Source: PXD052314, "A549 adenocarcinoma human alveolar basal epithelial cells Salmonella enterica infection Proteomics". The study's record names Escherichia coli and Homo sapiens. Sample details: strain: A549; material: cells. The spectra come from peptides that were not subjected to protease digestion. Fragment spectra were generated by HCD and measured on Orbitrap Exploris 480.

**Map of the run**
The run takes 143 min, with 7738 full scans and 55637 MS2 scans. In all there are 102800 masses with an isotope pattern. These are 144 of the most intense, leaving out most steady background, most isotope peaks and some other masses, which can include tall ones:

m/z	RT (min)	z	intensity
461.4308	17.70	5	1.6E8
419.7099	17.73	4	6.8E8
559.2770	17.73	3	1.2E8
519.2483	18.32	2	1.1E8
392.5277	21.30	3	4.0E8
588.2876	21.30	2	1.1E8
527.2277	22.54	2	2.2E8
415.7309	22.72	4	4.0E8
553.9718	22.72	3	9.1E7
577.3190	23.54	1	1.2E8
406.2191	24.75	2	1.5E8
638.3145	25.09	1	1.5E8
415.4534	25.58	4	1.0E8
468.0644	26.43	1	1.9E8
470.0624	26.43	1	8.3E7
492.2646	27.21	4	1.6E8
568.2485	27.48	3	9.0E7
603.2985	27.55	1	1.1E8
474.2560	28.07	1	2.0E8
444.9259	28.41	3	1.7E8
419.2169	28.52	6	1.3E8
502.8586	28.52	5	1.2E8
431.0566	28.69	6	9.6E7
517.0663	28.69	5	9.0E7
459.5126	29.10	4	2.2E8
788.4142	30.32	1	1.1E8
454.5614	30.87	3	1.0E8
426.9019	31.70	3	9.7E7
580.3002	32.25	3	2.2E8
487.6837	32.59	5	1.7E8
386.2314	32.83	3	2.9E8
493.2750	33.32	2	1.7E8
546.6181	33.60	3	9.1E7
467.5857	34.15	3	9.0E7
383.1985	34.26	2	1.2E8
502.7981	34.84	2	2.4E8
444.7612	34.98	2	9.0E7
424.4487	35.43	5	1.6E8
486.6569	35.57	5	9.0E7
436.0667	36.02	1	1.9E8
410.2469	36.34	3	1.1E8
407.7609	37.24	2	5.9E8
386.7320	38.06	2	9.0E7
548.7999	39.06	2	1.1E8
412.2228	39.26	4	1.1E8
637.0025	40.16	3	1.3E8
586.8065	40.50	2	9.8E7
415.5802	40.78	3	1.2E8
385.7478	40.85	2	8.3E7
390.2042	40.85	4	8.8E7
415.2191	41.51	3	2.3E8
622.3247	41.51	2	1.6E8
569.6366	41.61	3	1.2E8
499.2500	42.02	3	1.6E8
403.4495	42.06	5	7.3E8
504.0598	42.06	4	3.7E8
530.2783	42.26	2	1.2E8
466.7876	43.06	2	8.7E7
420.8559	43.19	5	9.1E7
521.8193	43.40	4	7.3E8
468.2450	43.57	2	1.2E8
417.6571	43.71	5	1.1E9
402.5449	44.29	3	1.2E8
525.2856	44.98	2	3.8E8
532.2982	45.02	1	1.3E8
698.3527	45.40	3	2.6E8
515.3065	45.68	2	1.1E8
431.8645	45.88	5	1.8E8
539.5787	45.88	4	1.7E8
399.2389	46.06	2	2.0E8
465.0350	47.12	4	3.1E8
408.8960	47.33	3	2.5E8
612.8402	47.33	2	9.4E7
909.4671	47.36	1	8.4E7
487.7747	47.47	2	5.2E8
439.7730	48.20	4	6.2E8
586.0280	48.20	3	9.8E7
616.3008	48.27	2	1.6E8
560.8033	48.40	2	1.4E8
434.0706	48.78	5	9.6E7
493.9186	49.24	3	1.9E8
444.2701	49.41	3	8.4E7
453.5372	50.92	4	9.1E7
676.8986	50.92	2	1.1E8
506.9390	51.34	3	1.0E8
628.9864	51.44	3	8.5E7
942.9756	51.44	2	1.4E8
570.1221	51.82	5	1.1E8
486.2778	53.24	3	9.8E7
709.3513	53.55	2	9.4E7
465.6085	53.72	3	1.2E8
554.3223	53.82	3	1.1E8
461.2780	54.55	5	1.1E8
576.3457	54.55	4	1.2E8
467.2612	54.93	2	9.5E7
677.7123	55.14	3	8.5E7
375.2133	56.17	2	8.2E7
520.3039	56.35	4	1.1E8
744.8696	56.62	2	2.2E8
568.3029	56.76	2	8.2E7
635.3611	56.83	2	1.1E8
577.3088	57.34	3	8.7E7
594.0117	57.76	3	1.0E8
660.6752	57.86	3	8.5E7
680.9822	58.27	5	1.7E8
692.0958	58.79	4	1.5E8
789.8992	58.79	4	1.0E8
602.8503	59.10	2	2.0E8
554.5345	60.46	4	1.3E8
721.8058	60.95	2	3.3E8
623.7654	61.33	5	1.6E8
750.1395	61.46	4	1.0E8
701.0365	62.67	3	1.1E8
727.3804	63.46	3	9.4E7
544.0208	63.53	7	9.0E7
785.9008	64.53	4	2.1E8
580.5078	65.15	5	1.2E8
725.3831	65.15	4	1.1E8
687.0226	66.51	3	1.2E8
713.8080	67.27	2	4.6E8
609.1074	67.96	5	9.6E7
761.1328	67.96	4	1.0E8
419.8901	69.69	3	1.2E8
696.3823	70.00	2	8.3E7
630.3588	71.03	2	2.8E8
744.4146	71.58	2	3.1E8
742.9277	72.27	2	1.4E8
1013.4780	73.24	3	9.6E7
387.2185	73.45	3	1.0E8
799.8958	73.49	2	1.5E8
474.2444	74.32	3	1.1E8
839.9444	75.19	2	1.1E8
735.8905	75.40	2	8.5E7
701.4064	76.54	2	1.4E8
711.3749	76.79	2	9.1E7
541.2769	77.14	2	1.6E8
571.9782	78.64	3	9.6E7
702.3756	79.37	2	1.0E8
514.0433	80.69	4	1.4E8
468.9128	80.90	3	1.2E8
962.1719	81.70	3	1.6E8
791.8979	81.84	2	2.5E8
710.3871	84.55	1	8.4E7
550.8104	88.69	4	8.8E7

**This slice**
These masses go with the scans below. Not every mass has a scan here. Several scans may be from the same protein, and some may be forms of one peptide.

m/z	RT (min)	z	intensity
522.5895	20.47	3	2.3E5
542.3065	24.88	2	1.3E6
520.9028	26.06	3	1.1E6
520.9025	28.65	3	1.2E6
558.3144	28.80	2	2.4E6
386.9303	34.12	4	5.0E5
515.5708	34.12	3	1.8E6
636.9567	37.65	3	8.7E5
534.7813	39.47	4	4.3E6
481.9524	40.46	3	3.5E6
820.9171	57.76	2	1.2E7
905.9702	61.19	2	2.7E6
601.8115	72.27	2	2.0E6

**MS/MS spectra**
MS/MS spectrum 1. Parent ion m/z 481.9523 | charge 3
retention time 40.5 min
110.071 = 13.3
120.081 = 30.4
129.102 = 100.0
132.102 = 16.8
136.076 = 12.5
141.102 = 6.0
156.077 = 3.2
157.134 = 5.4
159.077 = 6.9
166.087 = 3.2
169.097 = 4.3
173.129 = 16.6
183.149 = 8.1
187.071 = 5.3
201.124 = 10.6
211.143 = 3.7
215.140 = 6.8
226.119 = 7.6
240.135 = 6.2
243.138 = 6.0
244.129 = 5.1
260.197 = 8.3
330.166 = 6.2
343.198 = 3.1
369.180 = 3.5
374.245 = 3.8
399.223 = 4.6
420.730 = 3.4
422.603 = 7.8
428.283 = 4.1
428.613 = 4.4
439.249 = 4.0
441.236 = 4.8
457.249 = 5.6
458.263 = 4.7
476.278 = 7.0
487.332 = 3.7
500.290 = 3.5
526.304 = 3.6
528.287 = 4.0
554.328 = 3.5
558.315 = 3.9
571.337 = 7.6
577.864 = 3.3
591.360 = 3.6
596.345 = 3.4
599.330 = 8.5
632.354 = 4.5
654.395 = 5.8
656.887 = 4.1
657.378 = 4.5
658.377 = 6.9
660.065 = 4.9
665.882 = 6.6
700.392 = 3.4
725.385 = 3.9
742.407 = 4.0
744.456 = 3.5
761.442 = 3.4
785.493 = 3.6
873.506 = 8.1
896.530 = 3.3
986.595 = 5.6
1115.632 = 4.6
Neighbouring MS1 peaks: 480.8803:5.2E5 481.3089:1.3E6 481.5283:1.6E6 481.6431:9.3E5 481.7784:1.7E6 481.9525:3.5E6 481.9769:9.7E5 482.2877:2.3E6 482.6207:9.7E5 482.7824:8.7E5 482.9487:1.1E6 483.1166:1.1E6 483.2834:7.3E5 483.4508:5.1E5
Best hit: KSLEIEEKINKI
Posterior probability: 99%
Source protein: Serine/threonine-protein phosphatase 2A 55 kDa regulatory subunit B alpha isoform (PPP2R2A, P63151) (or a close relative)
Fragment matches:
110.071 = 13.3 <none>
120.081 = 30.4 <none>
129.102 = 100.0 <none>
132.102 = 16.8 <y1>
136.076 = 12.5 <none>
141.102 = 6.0 <none>
156.077 = 3.2 <none>
157.134 = 5.4 <none>
159.077 = 6.9 <none>
166.087 = 3.2 <none>
169.097 = 4.3 <none>
173.129 = 16.6 <none>
183.149 = 8.1 <none>
187.071 = 5.3 <none>
201.124 = 10.6 <none>
211.143 = 3.7 <none>
215.140 = 6.8 <none>
226.119 = 7.6 <none>
240.135 = 6.2 <none>
243.138 = 6.0 <none>
244.129 = 5.1 <none>
260.197 = 8.3 <y2>
330.166 = 6.2 <internal SLE>
343.198 = 3.1 <none>
369.180 = 3.5 <none>
374.245 = 3.8 <y3>
399.223 = 4.6 <none>
420.730 = 3.4 <none>
422.603 = 7.8 <none>
428.283 = 4.1 <none>
428.613 = 4.4 <none>
439.249 = 4.0 <none>
441.236 = 4.8 <b4-NH3>
457.249 = 5.6 <none>
458.263 = 4.7 <b4>
476.278 = 7.0 <parent-NH3+++>
487.332 = 3.7 <y4>
500.290 = 3.5 <none>
526.304 = 3.6 <none>
528.287 = 4.0 <none>
554.328 = 3.5 <b5-NH3>
558.315 = 3.9 <y9++>
571.337 = 7.6 <b5>
577.864 = 3.3 <none>
591.360 = 3.6 <none>
596.345 = 3.4 <none>
599.330 = 8.5 <none>
632.354 = 4.5 <none>
654.395 = 5.8 <none>
656.887 = 4.1 <b11++>
657.378 = 4.5 <none>
658.377 = 6.9 <y11++>
660.065 = 4.9 <none>
665.882 = 6.6 <none>
700.392 = 3.4 <b6>
725.385 = 3.9 <none>
742.407 = 4.0 <none>
744.456 = 3.5 <y6>
761.442 = 3.4 <none>
785.493 = 3.6 <none>
873.506 = 8.1 <y7>
896.530 = 3.3 <none>
986.595 = 5.6 <y8>
1115.632 = 4.6 <y9>

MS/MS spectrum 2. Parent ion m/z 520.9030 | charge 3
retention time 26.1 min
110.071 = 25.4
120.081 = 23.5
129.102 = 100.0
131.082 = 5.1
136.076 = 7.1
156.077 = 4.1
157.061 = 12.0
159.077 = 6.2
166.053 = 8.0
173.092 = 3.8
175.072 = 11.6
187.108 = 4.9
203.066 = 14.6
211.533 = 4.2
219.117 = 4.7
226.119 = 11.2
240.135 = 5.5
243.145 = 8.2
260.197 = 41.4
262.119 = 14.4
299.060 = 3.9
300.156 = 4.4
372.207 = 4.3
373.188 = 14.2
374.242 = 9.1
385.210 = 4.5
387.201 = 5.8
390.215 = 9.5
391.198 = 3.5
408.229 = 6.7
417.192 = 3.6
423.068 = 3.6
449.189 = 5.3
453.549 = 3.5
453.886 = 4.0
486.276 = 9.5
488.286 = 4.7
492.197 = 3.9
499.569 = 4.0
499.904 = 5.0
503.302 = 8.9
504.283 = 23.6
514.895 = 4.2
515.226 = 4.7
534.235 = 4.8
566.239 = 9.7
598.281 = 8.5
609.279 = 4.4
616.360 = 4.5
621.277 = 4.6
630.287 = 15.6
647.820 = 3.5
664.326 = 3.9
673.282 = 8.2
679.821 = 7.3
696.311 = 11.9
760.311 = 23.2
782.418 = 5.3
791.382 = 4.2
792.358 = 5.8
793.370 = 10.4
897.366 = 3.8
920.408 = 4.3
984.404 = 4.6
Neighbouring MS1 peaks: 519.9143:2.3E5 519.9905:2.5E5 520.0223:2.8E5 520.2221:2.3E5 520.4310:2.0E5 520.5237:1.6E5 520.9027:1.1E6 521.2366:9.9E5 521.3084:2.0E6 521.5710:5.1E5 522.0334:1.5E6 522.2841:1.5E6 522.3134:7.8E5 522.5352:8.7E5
Best hit: SDVKFSHSGRYMM(ox)
Posterior probability: 85%
Not ruled out: SDVKFSHSGRYM(ox)M (confidence 15%)
Positional isomers that this scan does not fully resolve.
Source protein: Serine/threonine-protein phosphatase 2A 55 kDa regulatory subunit B alpha isoform (PPP2R2A, P63151) (or a close relative)
Fragment matches under the best match:
110.071 = 25.4 <imm H>
120.081 = 23.5 <imm F>
129.102 = 100.0 <none>
131.082 = 5.1 <none>
136.076 = 7.1 <imm Y>
156.077 = 4.1 <none>
157.061 = 12.0 <none>
159.077 = 6.2 <none>
166.053 = 8.0 <y1>
173.092 = 3.8 <none>
175.072 = 11.6 <a2>
187.108 = 4.9 <none>
203.066 = 14.6 <b2>
211.533 = 4.2 <none>
219.117 = 4.7 <none>
226.119 = 11.2 <none>
240.135 = 5.5 <none>
243.145 = 8.2 <none>
260.197 = 41.4 <none>
262.119 = 14.4 <none>
299.060 = 3.9 <none>
300.156 = 4.4 <none>
372.207 = 4.3 <none>
373.188 = 14.2 <none>
374.242 = 9.1 <none>
385.210 = 4.5 <none>
387.201 = 5.8 <none>
390.215 = 9.5 <none>
391.198 = 3.5 <none>
408.229 = 6.7 <none>
417.192 = 3.6 <y7-CH4SO++>
423.068 = 3.6 <none>
449.189 = 5.3 <y7++>
453.549 = 3.5 <y11+++>
453.886 = 4.0 <y11+++ 13C>
486.276 = 9.5 <none>
488.286 = 4.7 <none>
492.197 = 3.9 <none>
499.569 = 4.0 <parent-CH4SO+++>
499.904 = 5.0 <parent-CH4SO+++ 13C>
503.302 = 8.9 <none>
504.283 = 23.6 <none>
514.895 = 4.2 <parent-H2O+++>
515.226 = 4.7 <parent-NH3+++>
534.235 = 4.8 <none>
566.239 = 9.7 <y9++>
598.281 = 8.5 <none>
609.279 = 4.4 <y5-CH4SO>
616.360 = 4.5 <none>
621.277 = 4.6 <y10-H2O++>
630.287 = 15.6 <y10++>
647.820 = 3.5 <y11-CH4SO++>
664.326 = 3.9 <b6>
673.282 = 8.2 <y5>
679.821 = 7.3 <y11++>
696.311 = 11.9 <y6-CH4SO>
760.311 = 23.2 <y6>
782.418 = 5.3 <none>
791.382 = 4.2 <none>
792.358 = 5.8 <none>
793.370 = 10.4 <none>
897.366 = 3.8 <y7>
920.408 = 4.3 <y8-CH4SO>
984.404 = 4.6 <y8>

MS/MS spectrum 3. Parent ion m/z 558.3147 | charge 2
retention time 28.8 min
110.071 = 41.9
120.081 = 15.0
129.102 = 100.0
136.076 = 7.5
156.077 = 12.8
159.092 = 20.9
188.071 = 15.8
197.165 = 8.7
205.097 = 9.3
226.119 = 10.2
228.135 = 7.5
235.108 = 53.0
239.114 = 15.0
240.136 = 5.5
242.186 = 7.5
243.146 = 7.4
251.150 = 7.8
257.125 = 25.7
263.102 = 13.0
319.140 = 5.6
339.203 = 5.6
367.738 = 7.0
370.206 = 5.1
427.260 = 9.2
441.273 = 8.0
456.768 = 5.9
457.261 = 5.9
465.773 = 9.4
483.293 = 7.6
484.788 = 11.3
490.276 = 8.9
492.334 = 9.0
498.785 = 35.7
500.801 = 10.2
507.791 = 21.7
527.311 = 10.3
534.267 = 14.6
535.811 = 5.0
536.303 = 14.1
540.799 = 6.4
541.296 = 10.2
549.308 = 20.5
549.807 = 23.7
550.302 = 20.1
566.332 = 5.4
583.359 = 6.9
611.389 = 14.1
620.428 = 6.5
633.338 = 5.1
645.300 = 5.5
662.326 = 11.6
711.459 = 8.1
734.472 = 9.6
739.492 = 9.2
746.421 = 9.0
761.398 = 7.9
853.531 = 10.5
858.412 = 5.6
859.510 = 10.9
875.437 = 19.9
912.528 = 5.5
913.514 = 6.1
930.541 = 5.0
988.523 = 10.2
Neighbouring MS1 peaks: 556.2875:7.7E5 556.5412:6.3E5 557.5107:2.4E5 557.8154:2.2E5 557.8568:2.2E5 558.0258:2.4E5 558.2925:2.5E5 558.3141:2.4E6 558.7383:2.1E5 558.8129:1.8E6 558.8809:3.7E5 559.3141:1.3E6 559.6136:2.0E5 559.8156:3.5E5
Best hit: DFNKKILHT
Posterior probability: 99%
Source protein: Serine/threonine-protein phosphatase 2A 55 kDa regulatory subunit B alpha isoform (PPP2R2A, P63151) (or a close relative)
Fragment matches:
110.071 = 41.9 <imm H>
120.081 = 15.0 <imm F>
129.102 = 100.0 <none>
136.076 = 7.5 <none>
156.077 = 12.8 <none>
159.092 = 20.9 <none>
188.071 = 15.8 <none>
197.165 = 8.7 <none>
205.097 = 9.3 <none>
226.119 = 10.2 <none>
228.135 = 7.5 <none>
235.108 = 53.0 <a2>
239.114 = 15.0 <y2-H2O>
240.136 = 5.5 <none>
242.186 = 7.5 <internal KI>
243.146 = 7.4 <internal NK>
251.150 = 7.8 <internal LH>
257.125 = 25.7 <y2>
263.102 = 13.0 <b2>
319.140 = 5.6 <none>
339.203 = 5.6 <none>
367.738 = 7.0 <none>
370.206 = 5.1 <y3>
427.260 = 9.2 <none>
441.273 = 8.0 <none>
456.768 = 5.9 <none>
457.261 = 5.9 <none>
465.773 = 9.4 <none>
483.293 = 7.6 <y4>
484.788 = 11.3 <none>
490.276 = 8.9 <b8-NH3++>
492.334 = 9.0 <internal KILH>
498.785 = 35.7 <b8++>
500.801 = 10.2 <y8++>
507.791 = 21.7 <none>
527.311 = 10.3 <none>
534.267 = 14.6 <none>
535.811 = 5.0 <none>
536.303 = 14.1 <none>
540.799 = 6.4 <none>
541.296 = 10.2 <none>
549.308 = 20.5 <parent-H2O++>
549.807 = 23.7 <parent-NH3++>
550.302 = 20.1 <none>
566.332 = 5.4 <none>
583.359 = 6.9 <none>
611.389 = 14.1 <y5>
620.428 = 6.5 <none>
633.338 = 5.1 <b5>
645.300 = 5.5 <none>
662.326 = 11.6 <none>
711.459 = 8.1 <none>
734.472 = 9.6 <none>
739.492 = 9.2 <y6>
746.421 = 9.0 <b6>
761.398 = 7.9 <none>
853.531 = 10.5 <y7>
858.412 = 5.6 <none>
859.510 = 10.9 <b7>
875.437 = 19.9 <none>
912.528 = 5.5 <none>
913.514 = 6.1 <none>
930.541 = 5.0 <none>
988.523 = 10.2 <none>

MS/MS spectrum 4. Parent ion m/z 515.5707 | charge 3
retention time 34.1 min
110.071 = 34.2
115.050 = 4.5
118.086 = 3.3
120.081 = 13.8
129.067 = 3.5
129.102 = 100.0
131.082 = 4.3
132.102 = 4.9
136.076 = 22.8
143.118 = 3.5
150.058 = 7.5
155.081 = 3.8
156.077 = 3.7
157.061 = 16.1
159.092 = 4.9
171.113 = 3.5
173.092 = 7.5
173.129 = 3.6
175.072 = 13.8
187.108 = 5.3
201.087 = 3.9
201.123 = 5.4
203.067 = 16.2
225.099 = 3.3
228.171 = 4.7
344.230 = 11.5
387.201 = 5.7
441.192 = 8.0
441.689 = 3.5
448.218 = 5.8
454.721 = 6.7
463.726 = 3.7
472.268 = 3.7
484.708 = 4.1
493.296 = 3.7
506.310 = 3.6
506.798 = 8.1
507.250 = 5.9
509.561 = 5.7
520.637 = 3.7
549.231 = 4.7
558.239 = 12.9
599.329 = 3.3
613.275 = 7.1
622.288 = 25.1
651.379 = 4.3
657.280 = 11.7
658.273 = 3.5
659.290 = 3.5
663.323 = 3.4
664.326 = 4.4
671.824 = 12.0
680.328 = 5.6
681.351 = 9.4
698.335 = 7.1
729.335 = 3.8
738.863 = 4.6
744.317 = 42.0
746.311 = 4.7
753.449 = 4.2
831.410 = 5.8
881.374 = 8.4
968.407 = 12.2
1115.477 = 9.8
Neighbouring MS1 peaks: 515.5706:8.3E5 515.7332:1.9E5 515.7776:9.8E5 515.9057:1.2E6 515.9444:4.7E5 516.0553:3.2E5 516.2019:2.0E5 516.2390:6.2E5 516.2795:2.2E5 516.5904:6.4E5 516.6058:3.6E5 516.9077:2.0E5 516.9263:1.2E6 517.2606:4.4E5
Relative to scan 2, this peptide measures about 16.00 Da lighter. The peaks in common include that scan's b2 and b6. Shifted by that mass, divided by the ion's charge: scan 2's y1 to 150.058, y5 to 657.280, y6 to 744.317, y7 to 881.374, y7++ to 441.192.
Best hit: SDVKFSHSGRYMM
Posterior probability: 99%
Source protein: Serine/threonine-protein phosphatase 2A 55 kDa regulatory subunit B alpha isoform (PPP2R2A, P63151) (or a close relative)
Fragment matches:
110.071 = 34.2 <imm H>
115.050 = 4.5 <none>
118.086 = 3.3 <none>
120.081 = 13.8 <imm F>
129.067 = 3.5 <none>
129.102 = 100.0 <none>
131.082 = 4.3 <none>
132.102 = 4.9 <none>
136.076 = 22.8 <imm Y>
143.118 = 3.5 <none>
150.058 = 7.5 <y1>
155.081 = 3.8 <none>
156.077 = 3.7 <none>
157.061 = 16.1 <none>
159.092 = 4.9 <none>
171.113 = 3.5 <none>
173.092 = 7.5 <none>
173.129 = 3.6 <none>
175.072 = 13.8 <a2>
187.108 = 5.3 <none>
201.087 = 3.9 <none>
201.123 = 5.4 <none>
203.067 = 16.2 <b2>
225.099 = 3.3 <internal SH>
228.171 = 4.7 <internal VK>
344.230 = 11.5 <none>
387.201 = 5.7 <none>
441.192 = 8.0 <y7++>
441.689 = 3.5 <none>
448.218 = 5.8 <y11+++>
454.721 = 6.7 <none>
463.726 = 3.7 <none>
472.268 = 3.7 <none>
484.708 = 4.1 <y8++>
493.296 = 3.7 <none>
506.310 = 3.6 <none>
506.798 = 8.1 <none>
507.250 = 5.9 <none>
509.561 = 5.7 <parent-H2O+++>
520.637 = 3.7 <none>
549.231 = 4.7 <y9-H2O++>
558.239 = 12.9 <y9++>
599.329 = 3.3 <none>
613.275 = 7.1 <none>
622.288 = 25.1 <y10++>
651.379 = 4.3 <none>
657.280 = 11.7 <y5>
658.273 = 3.5 <none>
659.290 = 3.5 <none>
663.323 = 3.4 <none>
664.326 = 4.4 <b6>
671.824 = 12.0 <y11++>
680.328 = 5.6 <none>
681.351 = 9.4 <none>
698.335 = 7.1 <b12++>
729.335 = 3.8 <y12++>
738.863 = 4.6 <none>
744.317 = 42.0 <y6>
746.311 = 4.7 <none>
753.449 = 4.2 <none>
831.410 = 5.8 <none>
881.374 = 8.4 <y7>
968.407 = 12.2 <y8>
1115.477 = 9.8 <y9>

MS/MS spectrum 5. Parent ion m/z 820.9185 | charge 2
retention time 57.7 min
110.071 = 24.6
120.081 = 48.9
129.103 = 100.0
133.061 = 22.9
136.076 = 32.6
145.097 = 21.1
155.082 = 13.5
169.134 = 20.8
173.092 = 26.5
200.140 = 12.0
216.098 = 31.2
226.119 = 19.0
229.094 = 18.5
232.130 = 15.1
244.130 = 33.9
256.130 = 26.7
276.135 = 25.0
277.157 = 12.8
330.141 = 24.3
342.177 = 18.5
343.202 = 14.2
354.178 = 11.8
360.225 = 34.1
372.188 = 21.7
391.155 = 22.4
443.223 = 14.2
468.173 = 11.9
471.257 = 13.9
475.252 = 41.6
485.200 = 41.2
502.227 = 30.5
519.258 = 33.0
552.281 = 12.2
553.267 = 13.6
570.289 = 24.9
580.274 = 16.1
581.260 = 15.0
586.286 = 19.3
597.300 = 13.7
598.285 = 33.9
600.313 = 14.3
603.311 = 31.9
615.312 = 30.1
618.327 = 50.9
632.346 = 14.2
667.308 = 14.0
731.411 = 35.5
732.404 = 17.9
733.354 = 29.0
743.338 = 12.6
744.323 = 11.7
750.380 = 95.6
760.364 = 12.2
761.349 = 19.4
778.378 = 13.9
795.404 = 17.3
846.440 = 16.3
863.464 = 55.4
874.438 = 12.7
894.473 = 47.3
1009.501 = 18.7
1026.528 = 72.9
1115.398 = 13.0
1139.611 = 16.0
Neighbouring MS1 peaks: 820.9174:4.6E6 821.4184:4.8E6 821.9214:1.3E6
Best hit: ATTNNLYIFQDKVN
Posterior probability: 99%
Source protein: Serine/threonine-protein phosphatase 2A 55 kDa regulatory subunit B alpha isoform (PPP2R2A, P63151)
Fragment matches:
110.071 = 24.6 <none>
120.081 = 48.9 <imm F>
129.103 = 100.0 <none>
133.061 = 22.9 <y1>
136.076 = 32.6 <imm Y>
145.097 = 21.1 <a2>
155.082 = 13.5 <b2-H2O>
169.134 = 20.8 <none>
173.092 = 26.5 <b2>
200.140 = 12.0 <none>
216.098 = 31.2 <internal TN>
226.119 = 19.0 <none>
229.094 = 18.5 <internal NN>
232.130 = 15.1 <y2>
244.130 = 33.9 <internal DK>
256.130 = 26.7 <b3-H2O>
276.135 = 25.0 <internal FQ>
277.157 = 12.8 <internal LY>
330.141 = 24.3 <internal TNN>
342.177 = 18.5 <internal NNL>
343.202 = 14.2 <y3-NH3>
354.178 = 11.8 <none>
360.225 = 34.1 <y3>
372.188 = 21.7 <internal QDK>
391.155 = 22.4 <none>
443.223 = 14.2 <internal TNNL>
468.173 = 11.9 <none>
471.257 = 13.9 <internal QDKV>
475.252 = 41.6 <y4>
485.200 = 41.2 <b5-NH3>
502.227 = 30.5 <b5>
519.258 = 33.0 <internal FQDK>
552.281 = 12.2 <internal YIFQ>
553.267 = 13.6 <none>
570.289 = 24.9 <none>
580.274 = 16.1 <none>
581.260 = 15.0 <none>
586.286 = 19.3 <y5-NH3>
597.300 = 13.7 <b6-H2O>
598.285 = 33.9 <b6-NH3>
600.313 = 14.3 <none>
603.311 = 31.9 <y5>
615.312 = 30.1 <b6>
618.327 = 50.9 <y10-H2O++>
632.346 = 14.2 <none>
667.308 = 14.0 <none>
731.411 = 35.5 <none>
732.404 = 17.9 <none>
733.354 = 29.0 <y6-NH3>
743.338 = 12.6 <none>
744.323 = 11.7 <none>
750.380 = 95.6 <y6>
760.364 = 12.2 <b7-H2O>
761.349 = 19.4 <b7-NH3>
778.378 = 13.9 <b7>
795.404 = 17.3 <none>
846.440 = 16.3 <y7-NH3>
863.464 = 55.4 <y7>
874.438 = 12.7 <b8-NH3>
894.473 = 47.3 <none>
1009.501 = 18.7 <y8-NH3>
1026.528 = 72.9 <y8>
1115.398 = 13.0 <none>
1139.611 = 16.0 <y9>

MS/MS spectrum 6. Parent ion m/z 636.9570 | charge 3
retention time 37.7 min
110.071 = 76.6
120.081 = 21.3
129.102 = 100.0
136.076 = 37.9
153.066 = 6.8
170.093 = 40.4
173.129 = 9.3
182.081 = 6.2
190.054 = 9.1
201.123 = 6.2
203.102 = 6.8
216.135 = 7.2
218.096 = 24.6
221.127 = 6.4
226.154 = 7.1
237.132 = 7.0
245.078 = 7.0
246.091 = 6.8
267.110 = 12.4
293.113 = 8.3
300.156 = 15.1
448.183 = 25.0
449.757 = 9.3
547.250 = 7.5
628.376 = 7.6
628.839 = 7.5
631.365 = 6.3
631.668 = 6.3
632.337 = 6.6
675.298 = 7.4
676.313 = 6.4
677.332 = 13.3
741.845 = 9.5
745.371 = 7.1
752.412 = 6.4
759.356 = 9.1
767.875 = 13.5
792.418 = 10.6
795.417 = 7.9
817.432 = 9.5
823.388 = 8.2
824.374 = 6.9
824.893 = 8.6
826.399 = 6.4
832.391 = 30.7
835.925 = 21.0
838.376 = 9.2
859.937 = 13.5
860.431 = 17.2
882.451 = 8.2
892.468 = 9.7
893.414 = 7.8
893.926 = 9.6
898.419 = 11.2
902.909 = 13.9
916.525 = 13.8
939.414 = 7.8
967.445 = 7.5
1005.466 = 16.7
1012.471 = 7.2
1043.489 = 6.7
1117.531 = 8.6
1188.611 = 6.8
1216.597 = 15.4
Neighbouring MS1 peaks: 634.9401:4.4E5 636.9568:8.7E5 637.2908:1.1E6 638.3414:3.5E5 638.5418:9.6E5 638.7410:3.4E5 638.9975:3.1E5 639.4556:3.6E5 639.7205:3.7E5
Best hit: NMENRPVETYQVHEY
Posterior probability: 99%
Source protein: Serine/threonine-protein phosphatase 2A 55 kDa regulatory subunit B alpha isoform (PPP2R2A, P63151)
Fragment matches:
110.071 = 76.6 <imm H>
120.081 = 21.3 <none>
129.102 = 100.0 <none>
136.076 = 37.9 <imm Y>
153.066 = 6.8 <none>
170.093 = 40.4 <none>
173.129 = 9.3 <none>
182.081 = 6.2 <y1>
190.054 = 9.1 <none>
201.123 = 6.2 <none>
203.102 = 6.8 <none>
216.135 = 7.2 <none>
218.096 = 24.6 <a2>
221.127 = 6.4 <none>
226.154 = 7.1 <none>
237.132 = 7.0 <none>
245.078 = 7.0 <none>
246.091 = 6.8 <b2>
267.110 = 12.4 <none>
293.113 = 8.3 <y2-H2O>
300.156 = 15.1 <none>
448.183 = 25.0 <y3>
449.757 = 9.3 <none>
547.250 = 7.5 <y4>
628.376 = 7.6 <none>
628.839 = 7.5 <none>
631.365 = 6.3 <none>
631.668 = 6.3 <none>
632.337 = 6.6 <none>
675.298 = 7.4 <y5>
676.313 = 6.4 <none>
677.332 = 13.3 <none>
741.845 = 9.5 <none>
745.371 = 7.1 <none>
752.412 = 6.4 <none>
759.356 = 9.1 <y12-NH3++>
767.875 = 13.5 <y12++>
792.418 = 10.6 <none>
795.417 = 7.9 <none>
817.432 = 9.5 <none>
823.388 = 8.2 <b7-H2O>
824.374 = 6.9 <b7-NH3>
824.893 = 8.6 <none>
826.399 = 6.4 <none>
832.391 = 30.7 <y13++>
835.925 = 21.0 <none>
838.376 = 9.2 <y6>
859.937 = 13.5 <none>
860.431 = 17.2 <none>
882.451 = 8.2 <none>
892.468 = 9.7 <none>
893.414 = 7.8 <none>
893.926 = 9.6 <none>
898.419 = 11.2 <none>
902.909 = 13.9 <none>
916.525 = 13.8 <none>
939.414 = 7.8 <y7>
967.445 = 7.5 <none>
1005.466 = 16.7 <none>
1012.471 = 7.2 <none>
1043.489 = 6.7 <none>
1117.531 = 8.6 <none>
1188.611 = 6.8 <none>
1216.597 = 15.4 <none>

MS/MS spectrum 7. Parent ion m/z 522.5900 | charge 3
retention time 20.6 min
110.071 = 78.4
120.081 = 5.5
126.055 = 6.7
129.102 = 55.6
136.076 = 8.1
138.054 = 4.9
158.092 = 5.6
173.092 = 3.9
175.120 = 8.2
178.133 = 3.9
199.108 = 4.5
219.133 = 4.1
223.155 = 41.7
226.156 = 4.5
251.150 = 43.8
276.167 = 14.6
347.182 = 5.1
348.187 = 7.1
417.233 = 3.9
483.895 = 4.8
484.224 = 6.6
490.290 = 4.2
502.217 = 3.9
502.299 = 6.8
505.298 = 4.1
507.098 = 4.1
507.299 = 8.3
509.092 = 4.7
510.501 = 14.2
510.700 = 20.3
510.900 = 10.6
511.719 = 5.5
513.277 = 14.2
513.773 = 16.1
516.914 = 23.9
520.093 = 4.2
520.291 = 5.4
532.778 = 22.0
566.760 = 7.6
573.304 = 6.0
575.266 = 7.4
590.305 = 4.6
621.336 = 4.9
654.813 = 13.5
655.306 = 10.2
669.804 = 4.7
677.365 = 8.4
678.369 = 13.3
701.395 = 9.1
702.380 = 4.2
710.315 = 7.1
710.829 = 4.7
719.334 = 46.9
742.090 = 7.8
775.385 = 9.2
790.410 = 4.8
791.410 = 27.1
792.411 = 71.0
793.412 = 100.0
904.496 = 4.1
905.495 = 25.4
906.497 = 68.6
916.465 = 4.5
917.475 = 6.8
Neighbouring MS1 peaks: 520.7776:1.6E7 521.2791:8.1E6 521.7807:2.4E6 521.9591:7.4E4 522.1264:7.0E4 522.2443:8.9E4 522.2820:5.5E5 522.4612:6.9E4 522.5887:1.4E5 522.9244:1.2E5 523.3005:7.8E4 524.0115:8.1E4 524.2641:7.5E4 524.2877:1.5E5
Best hit: KEEDGRYRDPTTV
Posterior probability: 90%
Source protein: Serine/threonine-protein phosphatase 2A 55 kDa regulatory subunit B alpha isoform (PPP2R2A, P63151)
Fragment matches:
110.071 = 78.4 <none>
120.081 = 5.5 <none>
126.055 = 6.7 <none>
129.102 = 55.6 <none>
136.076 = 8.1 <imm Y>
138.054 = 4.9 <none>
158.092 = 5.6 <none>
173.092 = 3.9 <none>
175.120 = 8.2 <none>
178.133 = 3.9 <none>
199.108 = 4.5 <none>
219.133 = 4.1 <y2>
223.155 = 41.7 <none>
226.156 = 4.5 <none>
251.150 = 43.8 <none>
276.167 = 14.6 <none>
347.182 = 5.1 <none>
348.187 = 7.1 <none>
417.233 = 3.9 <y4>
483.895 = 4.8 <none>
484.224 = 6.6 <none>
490.290 = 4.2 <none>
502.217 = 3.9 <b4>
502.299 = 6.8 <none>
505.298 = 4.1 <none>
507.098 = 4.1 <none>
507.299 = 8.3 <none>
509.092 = 4.7 <none>
510.501 = 14.2 <none>
510.700 = 20.3 <none>
510.900 = 10.6 <none>
511.719 = 5.5 <none>
513.277 = 14.2 <none>
513.773 = 16.1 <none>
516.914 = 23.9 <parent-NH3+++>
520.093 = 4.2 <none>
520.291 = 5.4 <none>
532.778 = 22.0 <y9++>
566.760 = 7.6 <b9-NH3++>
573.304 = 6.0 <none>
575.266 = 7.4 <b9++>
590.305 = 4.6 <none>
621.336 = 4.9 <none>
654.813 = 13.5 <y11++>
655.306 = 10.2 <none>
669.804 = 4.7 <none>
677.365 = 8.4 <none>
678.369 = 13.3 <none>
701.395 = 9.1 <none>
702.380 = 4.2 <none>
710.315 = 7.1 <none>
710.829 = 4.7 <y12-NH3++>
719.334 = 46.9 <y12++>
742.090 = 7.8 <none>
775.385 = 9.2 <none>
790.410 = 4.8 <none>
791.410 = 27.1 <none>
792.411 = 71.0 <none>
793.412 = 100.0 <none>
904.496 = 4.1 <none>
905.495 = 25.4 <none>
906.497 = 68.6 <none>
916.465 = 4.5 <none>
917.475 = 6.8 <none>

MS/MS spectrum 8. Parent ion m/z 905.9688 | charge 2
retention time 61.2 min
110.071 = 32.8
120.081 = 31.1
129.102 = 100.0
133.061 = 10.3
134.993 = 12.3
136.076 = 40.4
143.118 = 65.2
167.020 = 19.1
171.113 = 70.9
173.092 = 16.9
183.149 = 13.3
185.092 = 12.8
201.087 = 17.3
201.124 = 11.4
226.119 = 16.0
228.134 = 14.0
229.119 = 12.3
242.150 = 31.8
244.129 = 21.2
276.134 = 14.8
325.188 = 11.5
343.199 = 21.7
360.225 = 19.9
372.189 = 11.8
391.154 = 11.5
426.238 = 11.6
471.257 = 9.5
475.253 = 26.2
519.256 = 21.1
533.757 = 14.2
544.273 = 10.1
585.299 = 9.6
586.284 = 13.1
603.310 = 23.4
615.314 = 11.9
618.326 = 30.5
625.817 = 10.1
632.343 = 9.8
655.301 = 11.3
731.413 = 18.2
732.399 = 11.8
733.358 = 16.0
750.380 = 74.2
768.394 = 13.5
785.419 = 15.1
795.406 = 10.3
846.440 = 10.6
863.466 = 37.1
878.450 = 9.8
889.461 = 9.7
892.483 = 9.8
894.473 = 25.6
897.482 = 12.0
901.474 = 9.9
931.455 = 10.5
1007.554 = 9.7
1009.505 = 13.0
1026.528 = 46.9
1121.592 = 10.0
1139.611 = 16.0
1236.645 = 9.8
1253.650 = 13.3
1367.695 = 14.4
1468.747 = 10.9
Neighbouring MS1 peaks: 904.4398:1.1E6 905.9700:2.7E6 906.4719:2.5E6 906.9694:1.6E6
Relative to scan 5, this peptide measures about 170.10 Da heavier. Recurring here: that scan's y1, y3, y4, y5, y6, y7, y8 and y9. Shifted by that mass: that scan's b2 to 343.199 (b4 here), b6 to 785.419 (b8 here).
Best hit: AVATTNNLYIFQDKVN
Posterior probability: 99%
Source protein: Serine/threonine-protein phosphatase 2A 55 kDa regulatory subunit B alpha isoform (PPP2R2A, P63151)
Fragment matches:
110.071 = 32.8 <none>
120.081 = 31.1 <imm F>
129.102 = 100.0 <none>
133.061 = 10.3 <y1>
134.993 = 12.3 <none>
136.076 = 40.4 <imm Y>
143.118 = 65.2 <a2>
167.020 = 19.1 <none>
171.113 = 70.9 <b2>
173.092 = 16.9 <internal AT>
183.149 = 13.3 <none>
185.092 = 12.8 <none>
201.087 = 17.3 <none>
201.124 = 11.4 <none>
226.119 = 16.0 <none>
228.134 = 14.0 <internal NL>
229.119 = 12.3 <none>
242.150 = 31.8 <b3>
244.129 = 21.2 <internal DK>
276.134 = 14.8 <internal FQ>
325.188 = 11.5 <b4-H2O>
343.199 = 21.7 <b4>
360.225 = 19.9 <y3>
372.189 = 11.8 <internal QDK>
391.154 = 11.5 <none>
426.238 = 11.6 <b5-H2O>
471.257 = 9.5 <internal QDKV>
475.253 = 26.2 <y4>
519.256 = 21.1 <internal FQDK>
533.757 = 14.2 <none>
544.273 = 10.1 <none>
585.299 = 9.6 <y5-H2O>
586.284 = 13.1 <y5-NH3>
603.310 = 23.4 <y5>
615.314 = 11.9 <none>
618.326 = 30.5 <y10-H2O++>
625.817 = 10.1 <none>
632.343 = 9.8 <none>
655.301 = 11.3 <b7-NH3>
731.413 = 18.2 <none>
732.399 = 11.8 <none>
733.358 = 16.0 <y6-NH3>
750.380 = 74.2 <y6>
768.394 = 13.5 <b8-NH3>
785.419 = 15.1 <b8>
795.406 = 10.3 <none>
846.440 = 10.6 <y7-NH3>
863.466 = 37.1 <y7>
878.450 = 9.8 <none>
889.461 = 9.7 <none>
892.483 = 9.8 <none>
894.473 = 25.6 <none>
897.482 = 12.0 <none>
901.474 = 9.9 <none>
931.455 = 10.5 <b9-NH3>
1007.554 = 9.7 <none>
1009.505 = 13.0 <y8-NH3>
1026.528 = 46.9 <y8>
1121.592 = 10.0 <y9-H2O>
1139.611 = 16.0 <y9>
1236.645 = 9.8 <none>
1253.650 = 13.3 <y10>
1367.695 = 14.4 <y11>
1468.747 = 10.9 <y12>

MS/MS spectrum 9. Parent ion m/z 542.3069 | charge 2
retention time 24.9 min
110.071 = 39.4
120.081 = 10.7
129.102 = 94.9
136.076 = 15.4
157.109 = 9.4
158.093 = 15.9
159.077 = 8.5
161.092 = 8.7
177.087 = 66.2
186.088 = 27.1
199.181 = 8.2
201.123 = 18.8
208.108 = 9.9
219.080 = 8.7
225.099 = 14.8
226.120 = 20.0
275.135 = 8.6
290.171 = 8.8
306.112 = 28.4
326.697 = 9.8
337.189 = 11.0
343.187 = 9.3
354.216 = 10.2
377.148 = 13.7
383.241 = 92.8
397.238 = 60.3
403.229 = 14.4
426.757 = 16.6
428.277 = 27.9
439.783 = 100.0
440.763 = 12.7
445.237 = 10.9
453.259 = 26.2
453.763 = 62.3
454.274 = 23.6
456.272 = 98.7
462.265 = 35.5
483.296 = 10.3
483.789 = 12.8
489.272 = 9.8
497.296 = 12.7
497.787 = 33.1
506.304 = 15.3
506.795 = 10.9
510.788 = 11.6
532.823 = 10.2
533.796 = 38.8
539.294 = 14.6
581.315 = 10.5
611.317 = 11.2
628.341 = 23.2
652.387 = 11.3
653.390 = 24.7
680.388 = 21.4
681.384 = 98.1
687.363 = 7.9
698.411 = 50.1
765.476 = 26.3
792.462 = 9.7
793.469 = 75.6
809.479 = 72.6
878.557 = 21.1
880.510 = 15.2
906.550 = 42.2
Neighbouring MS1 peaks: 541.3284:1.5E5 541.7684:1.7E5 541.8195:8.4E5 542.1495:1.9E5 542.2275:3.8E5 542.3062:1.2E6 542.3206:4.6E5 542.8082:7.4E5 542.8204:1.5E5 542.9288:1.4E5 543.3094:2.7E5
Best hit: RWLPQKNAA
Posterior probability: 99%
Source protein: Serine/threonine-protein phosphatase 2A 55 kDa regulatory subunit B alpha isoform (PPP2R2A, P63151)
Fragment matches:
110.071 = 39.4 <none>
120.081 = 10.7 <none>
129.102 = 94.9 <none>
136.076 = 15.4 <none>
157.109 = 9.4 <none>
158.093 = 15.9 <none>
159.077 = 8.5 <none>
161.092 = 8.7 <y2>
177.087 = 66.2 <none>
186.088 = 27.1 <none>
199.181 = 8.2 <none>
201.123 = 18.8 <none>
208.108 = 9.9 <none>
219.080 = 8.7 <none>
225.099 = 14.8 <none>
226.120 = 20.0 <none>
275.135 = 8.6 <y3>
290.171 = 8.8 <none>
306.112 = 28.4 <none>
326.697 = 9.8 <none>
337.189 = 11.0 <none>
343.187 = 9.3 <b2>
354.216 = 10.2 <internal PQK>
377.148 = 13.7 <none>
383.241 = 92.8 <none>
397.238 = 60.3 <none>
403.229 = 14.4 <y4>
426.757 = 16.6 <none>
428.277 = 27.9 <a3>
439.783 = 100.0 <none>
440.763 = 12.7 <none>
445.237 = 10.9 <none>
453.259 = 26.2 <b7-H2O++>
453.763 = 62.3 <none>
454.274 = 23.6 <none>
456.272 = 98.7 <b3>
462.265 = 35.5 <b7++>
483.296 = 10.3 <none>
483.789 = 12.8 <none>
489.272 = 9.8 <b8-NH3++>
497.296 = 12.7 <none>
497.787 = 33.1 <b8++>
506.304 = 15.3 <none>
506.795 = 10.9 <none>
510.788 = 11.6 <none>
532.823 = 10.2 <none>
533.796 = 38.8 <parent-NH3++>
539.294 = 14.6 <internal PQKNA>
581.315 = 10.5 <none>
611.317 = 11.2 <y6-NH3>
628.341 = 23.2 <y6>
652.387 = 11.3 <none>
653.390 = 24.7 <a5>
680.388 = 21.4 <none>
681.384 = 98.1 <b5>
687.363 = 7.9 <none>
698.411 = 50.1 <none>
765.476 = 26.3 <none>
792.462 = 9.7 <none>
793.469 = 75.6 <none>
809.479 = 72.6 <b6>
878.557 = 21.1 <none>
880.510 = 15.2 <none>
906.550 = 42.2 <none>

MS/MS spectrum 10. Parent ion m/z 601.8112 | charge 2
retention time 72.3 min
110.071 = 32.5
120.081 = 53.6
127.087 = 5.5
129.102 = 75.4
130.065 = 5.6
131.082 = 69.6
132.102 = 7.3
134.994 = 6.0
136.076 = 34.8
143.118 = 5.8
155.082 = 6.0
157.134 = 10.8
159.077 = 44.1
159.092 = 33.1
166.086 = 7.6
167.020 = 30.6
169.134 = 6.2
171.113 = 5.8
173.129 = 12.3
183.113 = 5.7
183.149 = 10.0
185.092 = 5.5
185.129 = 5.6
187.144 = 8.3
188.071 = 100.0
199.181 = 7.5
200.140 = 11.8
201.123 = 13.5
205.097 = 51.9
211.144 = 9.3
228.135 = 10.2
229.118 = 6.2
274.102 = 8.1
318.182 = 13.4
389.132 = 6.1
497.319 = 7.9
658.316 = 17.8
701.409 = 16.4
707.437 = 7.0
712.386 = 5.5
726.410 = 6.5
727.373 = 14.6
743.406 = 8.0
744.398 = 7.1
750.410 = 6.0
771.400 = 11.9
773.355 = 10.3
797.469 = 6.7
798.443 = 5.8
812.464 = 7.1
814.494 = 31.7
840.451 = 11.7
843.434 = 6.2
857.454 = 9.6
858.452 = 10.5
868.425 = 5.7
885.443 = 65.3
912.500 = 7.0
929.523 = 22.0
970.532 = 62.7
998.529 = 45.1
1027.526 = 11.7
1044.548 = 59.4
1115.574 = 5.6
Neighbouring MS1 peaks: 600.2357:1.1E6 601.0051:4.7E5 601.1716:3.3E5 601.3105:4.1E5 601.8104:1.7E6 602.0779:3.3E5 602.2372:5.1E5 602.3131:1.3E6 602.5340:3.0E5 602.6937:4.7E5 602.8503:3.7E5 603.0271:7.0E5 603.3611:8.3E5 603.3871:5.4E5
Best hit: SADDLRINLW
Posterior probability: 99%
Source protein: Serine/threonine-protein phosphatase 2A 55 kDa regulatory subunit B alpha isoform (PPP2R2A, P63151) (or a close relative)
Fragment matches:
110.071 = 32.5 <none>
120.081 = 53.6 <none>
127.087 = 5.5 <none>
129.102 = 75.4 <none>
130.065 = 5.6 <none>
131.082 = 69.6 <a2>
132.102 = 7.3 <none>
134.994 = 6.0 <none>
136.076 = 34.8 <none>
143.118 = 5.8 <none>
155.082 = 6.0 <none>
157.134 = 10.8 <none>
159.077 = 44.1 <b2>
159.092 = 33.1 <imm W>
166.086 = 7.6 <none>
167.020 = 30.6 <none>
169.134 = 6.2 <none>
171.113 = 5.8 <none>
173.129 = 12.3 <none>
183.113 = 5.7 <none>
183.149 = 10.0 <none>
185.092 = 5.5 <none>
185.129 = 5.6 <none>
187.144 = 8.3 <none>
188.071 = 100.0 <none>
199.181 = 7.5 <none>
200.140 = 11.8 <internal IN-CO>
201.123 = 13.5 <internal DL-CO>
205.097 = 51.9 <y1>
211.144 = 9.3 <none>
228.135 = 10.2 <internal IN>
229.118 = 6.2 <internal DL>
274.102 = 8.1 <b3>
318.182 = 13.4 <y2>
389.132 = 6.1 <b4>
497.319 = 7.9 <internal LRIN>
658.316 = 17.8 <b6>
701.409 = 16.4 <y5>
707.437 = 7.0 <none>
712.386 = 5.5 <none>
726.410 = 6.5 <none>
727.373 = 14.6 <none>
743.406 = 8.0 <a7>
744.398 = 7.1 <none>
750.410 = 6.0 <none>
771.400 = 11.9 <b7>
773.355 = 10.3 <none>
797.469 = 6.7 <y6-NH3>
798.443 = 5.8 <none>
812.464 = 7.1 <none>
814.494 = 31.7 <y6>
840.451 = 11.7 <none>
843.434 = 6.2 <none>
857.454 = 9.6 <a8>
858.452 = 10.5 <a8 13C>
868.425 = 5.7 <b8-NH3>
885.443 = 65.3 <b8>
912.500 = 7.0 <y7-NH3>
929.523 = 22.0 <y7>
970.532 = 62.7 <a9>
998.529 = 45.1 <b9>
1027.526 = 11.7 <y8-NH3>
1044.548 = 59.4 <y8>
1115.574 = 5.6 <none>

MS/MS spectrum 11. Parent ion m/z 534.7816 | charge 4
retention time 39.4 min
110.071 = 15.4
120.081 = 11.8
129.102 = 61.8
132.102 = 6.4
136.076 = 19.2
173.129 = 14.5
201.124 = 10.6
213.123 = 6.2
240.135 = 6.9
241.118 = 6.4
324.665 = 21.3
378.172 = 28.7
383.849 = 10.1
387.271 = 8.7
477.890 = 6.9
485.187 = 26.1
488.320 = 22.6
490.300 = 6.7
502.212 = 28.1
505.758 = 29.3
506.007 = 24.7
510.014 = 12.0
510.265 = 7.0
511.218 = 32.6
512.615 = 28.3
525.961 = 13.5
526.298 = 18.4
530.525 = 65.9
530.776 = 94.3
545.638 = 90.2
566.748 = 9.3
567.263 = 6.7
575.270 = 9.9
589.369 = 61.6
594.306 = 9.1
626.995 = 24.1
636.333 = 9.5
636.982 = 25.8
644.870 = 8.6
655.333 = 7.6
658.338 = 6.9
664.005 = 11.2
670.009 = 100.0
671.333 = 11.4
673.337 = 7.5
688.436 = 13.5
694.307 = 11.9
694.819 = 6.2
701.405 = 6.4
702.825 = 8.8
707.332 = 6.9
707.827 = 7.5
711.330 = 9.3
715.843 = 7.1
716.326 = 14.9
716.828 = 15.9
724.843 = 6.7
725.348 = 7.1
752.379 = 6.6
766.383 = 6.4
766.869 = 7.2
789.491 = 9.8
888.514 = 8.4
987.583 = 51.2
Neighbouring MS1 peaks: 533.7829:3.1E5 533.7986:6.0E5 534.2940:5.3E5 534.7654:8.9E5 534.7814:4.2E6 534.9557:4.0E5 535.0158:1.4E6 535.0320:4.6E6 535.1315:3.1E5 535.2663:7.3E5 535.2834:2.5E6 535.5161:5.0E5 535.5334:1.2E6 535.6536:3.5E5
Against scan 7, this peptide measures about 570.35 Da heavier. The peaks in common include scan 7's b4 and b9++. Moved by the same mass: that scan's y2 to 789.491 (y7 here), y4 to 987.583 (y9 here).
Best hit: KEEDGRYRDPTTVTTLRV
Posterior probability: 99%
Source protein: Serine/threonine-protein phosphatase 2A 55 kDa regulatory subunit B alpha isoform (PPP2R2A, P63151)
Fragment matches:
110.071 = 15.4 <none>
120.081 = 11.8 <none>
129.102 = 61.8 <none>
132.102 = 6.4 <none>
136.076 = 19.2 <imm Y>
173.129 = 14.5 <internal TV-CO>
201.124 = 10.6 <internal TV>
213.123 = 6.2 <none>
240.135 = 6.9 <b2-H2O>
241.118 = 6.4 <b2-NH3>
324.665 = 21.3 <none>
378.172 = 28.7 <none>
383.849 = 10.1 <b9+++>
387.271 = 8.7 <y3>
477.890 = 6.9 <none>
485.187 = 26.1 <b4-NH3>
488.320 = 22.6 <y4>
490.300 = 6.7 <none>
502.212 = 28.1 <b4>
505.758 = 29.3 <none>
506.007 = 24.7 <none>
510.014 = 12.0 <none>
510.265 = 7.0 <none>
511.218 = 32.6 <none>
512.615 = 28.3 <none>
525.961 = 13.5 <none>
526.298 = 18.4 <none>
530.525 = 65.9 <parent-NH3++++>
530.776 = 94.3 <parent-NH3++++ 13C>
545.638 = 90.2 <y14+++>
566.748 = 9.3 <b9-NH3++>
567.263 = 6.7 <none>
575.270 = 9.9 <b9++>
589.369 = 61.6 <y5>
594.306 = 9.1 <none>
626.995 = 24.1 <y16+++>
636.333 = 9.5 <none>
636.982 = 25.8 <none>
644.870 = 8.6 <none>
655.333 = 7.6 <none>
658.338 = 6.9 <none>
664.005 = 11.2 <none>
670.009 = 100.0 <y17+++>
671.333 = 11.4 <none>
673.337 = 7.5 <none>
688.436 = 13.5 <y6>
694.307 = 11.9 <none>
694.819 = 6.2 <none>
701.405 = 6.4 <none>
702.825 = 8.8 <none>
707.332 = 6.9 <none>
707.827 = 7.5 <none>
711.330 = 9.3 <none>
715.843 = 7.1 <b12-H2O++>
716.326 = 14.9 <b12-NH3++>
716.828 = 15.9 <b12-NH3++ 13C>
724.843 = 6.7 <b12++>
725.348 = 7.1 <b12++ 13C>
752.379 = 6.6 <none>
766.383 = 6.4 <none>
766.869 = 7.2 <none>
789.491 = 9.8 <y7>
888.514 = 8.4 <none>
987.583 = 51.2 <y9>

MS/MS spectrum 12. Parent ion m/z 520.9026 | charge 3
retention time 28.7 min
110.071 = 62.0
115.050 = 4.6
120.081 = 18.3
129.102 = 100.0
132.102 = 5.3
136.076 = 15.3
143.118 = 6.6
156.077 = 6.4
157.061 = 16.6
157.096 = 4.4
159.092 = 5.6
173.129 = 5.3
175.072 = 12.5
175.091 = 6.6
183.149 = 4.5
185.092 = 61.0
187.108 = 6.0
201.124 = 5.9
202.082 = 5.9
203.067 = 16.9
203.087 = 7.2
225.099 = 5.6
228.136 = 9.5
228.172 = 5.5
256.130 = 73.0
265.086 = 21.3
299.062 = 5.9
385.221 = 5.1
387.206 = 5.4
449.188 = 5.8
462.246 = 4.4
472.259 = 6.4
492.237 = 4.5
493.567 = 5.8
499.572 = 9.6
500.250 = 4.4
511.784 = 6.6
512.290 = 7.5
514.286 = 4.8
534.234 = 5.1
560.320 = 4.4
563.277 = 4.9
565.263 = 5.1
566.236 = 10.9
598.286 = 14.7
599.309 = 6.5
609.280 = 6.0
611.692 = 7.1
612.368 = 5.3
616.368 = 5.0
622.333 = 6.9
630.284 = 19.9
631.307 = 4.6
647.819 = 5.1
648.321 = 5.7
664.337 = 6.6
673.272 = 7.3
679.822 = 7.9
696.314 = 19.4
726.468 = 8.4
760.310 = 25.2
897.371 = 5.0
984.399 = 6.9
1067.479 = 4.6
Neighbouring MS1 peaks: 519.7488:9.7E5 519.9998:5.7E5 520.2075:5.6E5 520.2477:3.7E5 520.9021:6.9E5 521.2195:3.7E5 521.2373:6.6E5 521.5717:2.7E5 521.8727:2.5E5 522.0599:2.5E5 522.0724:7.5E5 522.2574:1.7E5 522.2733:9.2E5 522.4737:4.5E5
The same precursor as scan 2, but 3 min later. A modification may sit on another residue here, which would move the fragments between the two sites. Shared peaks include that scan's y5, y6, y7, y7++, y8, y9++, y10++ and y11++.
Best hit: SDVKFSHSGRYM(ox)M
Posterior probability: 70%
Not ruled out: SDVKFSHSGRYMM(ox) (confidence 25%)
Positional isomers that this scan does not fully resolve.
Source protein: Serine/threonine-protein phosphatase 2A 55 kDa regulatory subunit B alpha isoform (PPP2R2A, P63151) (or a close relative)
Fragment matches under the best match:
110.071 = 62.0 <imm H>
115.050 = 4.6 <none>
120.081 = 18.3 <imm F>
129.102 = 100.0 <none>
132.102 = 5.3 <none>
136.076 = 15.3 <imm Y>
143.118 = 6.6 <none>
156.077 = 6.4 <none>
157.061 = 16.6 <none>
157.096 = 4.4 <none>
159.092 = 5.6 <none>
173.129 = 5.3 <none>
175.072 = 12.5 <a2>
175.091 = 6.6 <none>
183.149 = 4.5 <none>
185.092 = 61.0 <none>
187.108 = 6.0 <none>
201.124 = 5.9 <none>
202.082 = 5.9 <none>
203.067 = 16.9 <b2>
203.087 = 7.2 <none>
225.099 = 5.6 <none>
228.136 = 9.5 <none>
228.172 = 5.5 <none>
256.130 = 73.0 <none>
265.086 = 21.3 <none>
299.062 = 5.9 <none>
385.221 = 5.1 <none>
387.206 = 5.4 <none>
449.188 = 5.8 <y7++>
462.246 = 4.4 <none>
472.259 = 6.4 <none>
492.237 = 4.5 <none>
493.567 = 5.8 <none>
499.572 = 9.6 <parent-CH4SO+++>
500.250 = 4.4 <none>
511.784 = 6.6 <none>
512.290 = 7.5 <none>
514.286 = 4.8 <none>
534.234 = 5.1 <none>
560.320 = 4.4 <none>
563.277 = 4.9 <none>
565.263 = 5.1 <none>
566.236 = 10.9 <y9++>
598.286 = 14.7 <y10-CH4SO++>
599.309 = 6.5 <none>
609.280 = 6.0 <y5-CH4SO>
611.692 = 7.1 <none>
612.368 = 5.3 <none>
616.368 = 5.0 <none>
622.333 = 6.9 <none>
630.284 = 19.9 <y10++>
631.307 = 4.6 <none>
647.819 = 5.1 <y11-CH4SO++>
648.321 = 5.7 <y11-CH4SO++ 13C>
664.337 = 6.6 <b6>
673.272 = 7.3 <y5>
679.822 = 7.9 <y11++>
696.314 = 19.4 <y6-CH4SO>
726.468 = 8.4 <none>
760.310 = 25.2 <y6>
897.371 = 5.0 <y7>
984.399 = 6.9 <y8>
1067.479 = 4.6 <none>

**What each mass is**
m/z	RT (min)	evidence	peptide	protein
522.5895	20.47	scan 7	KEEDGRYRDPTTV	PPP2R2A
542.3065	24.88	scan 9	RWLPQKNAA	PPP2R2A
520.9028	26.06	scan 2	SDVKFSHSGRYMM(ox) (site uncertain)	PPP2R2A (or a close relative)
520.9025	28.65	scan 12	SDVKFSHSGRYM(ox)M (site uncertain)	PPP2R2A (or a close relative)
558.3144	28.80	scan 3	DFNKKILHT	PPP2R2A (or a close relative)
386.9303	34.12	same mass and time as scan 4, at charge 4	SDVKFSHSGRYMM	PPP2R2A (or a close relative)
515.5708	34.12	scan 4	SDVKFSHSGRYMM	PPP2R2A (or a close relative)
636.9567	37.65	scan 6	NMENRPVETYQVHEY	PPP2R2A
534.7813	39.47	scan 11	KEEDGRYRDPTTVTTLRV	PPP2R2A
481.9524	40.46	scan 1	KSLEIEEKINKI	PPP2R2A (or a close relative)
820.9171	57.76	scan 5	ATTNNLYIFQDKVN	PPP2R2A
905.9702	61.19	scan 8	AVATTNNLYIFQDKVN	PPP2R2A
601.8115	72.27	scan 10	SADDLRINLW	PPP2R2A (or a close relative)

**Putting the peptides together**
- Scans 1, 2, 3, 4, 5, 6, 7, 8, 9, 10, 11 and 12: 10 peptides of Serine/threonine-protein phosphatase 2A 55 kDa regulatory subunit B alpha isoform (PPP2R2A, P63151). These scans cover residues 88-108, 137-154, 194-203, 289-301, 314-328, 414-422 and 432-447 of its 447 residues. 4 of the peptides could also come from a close relative.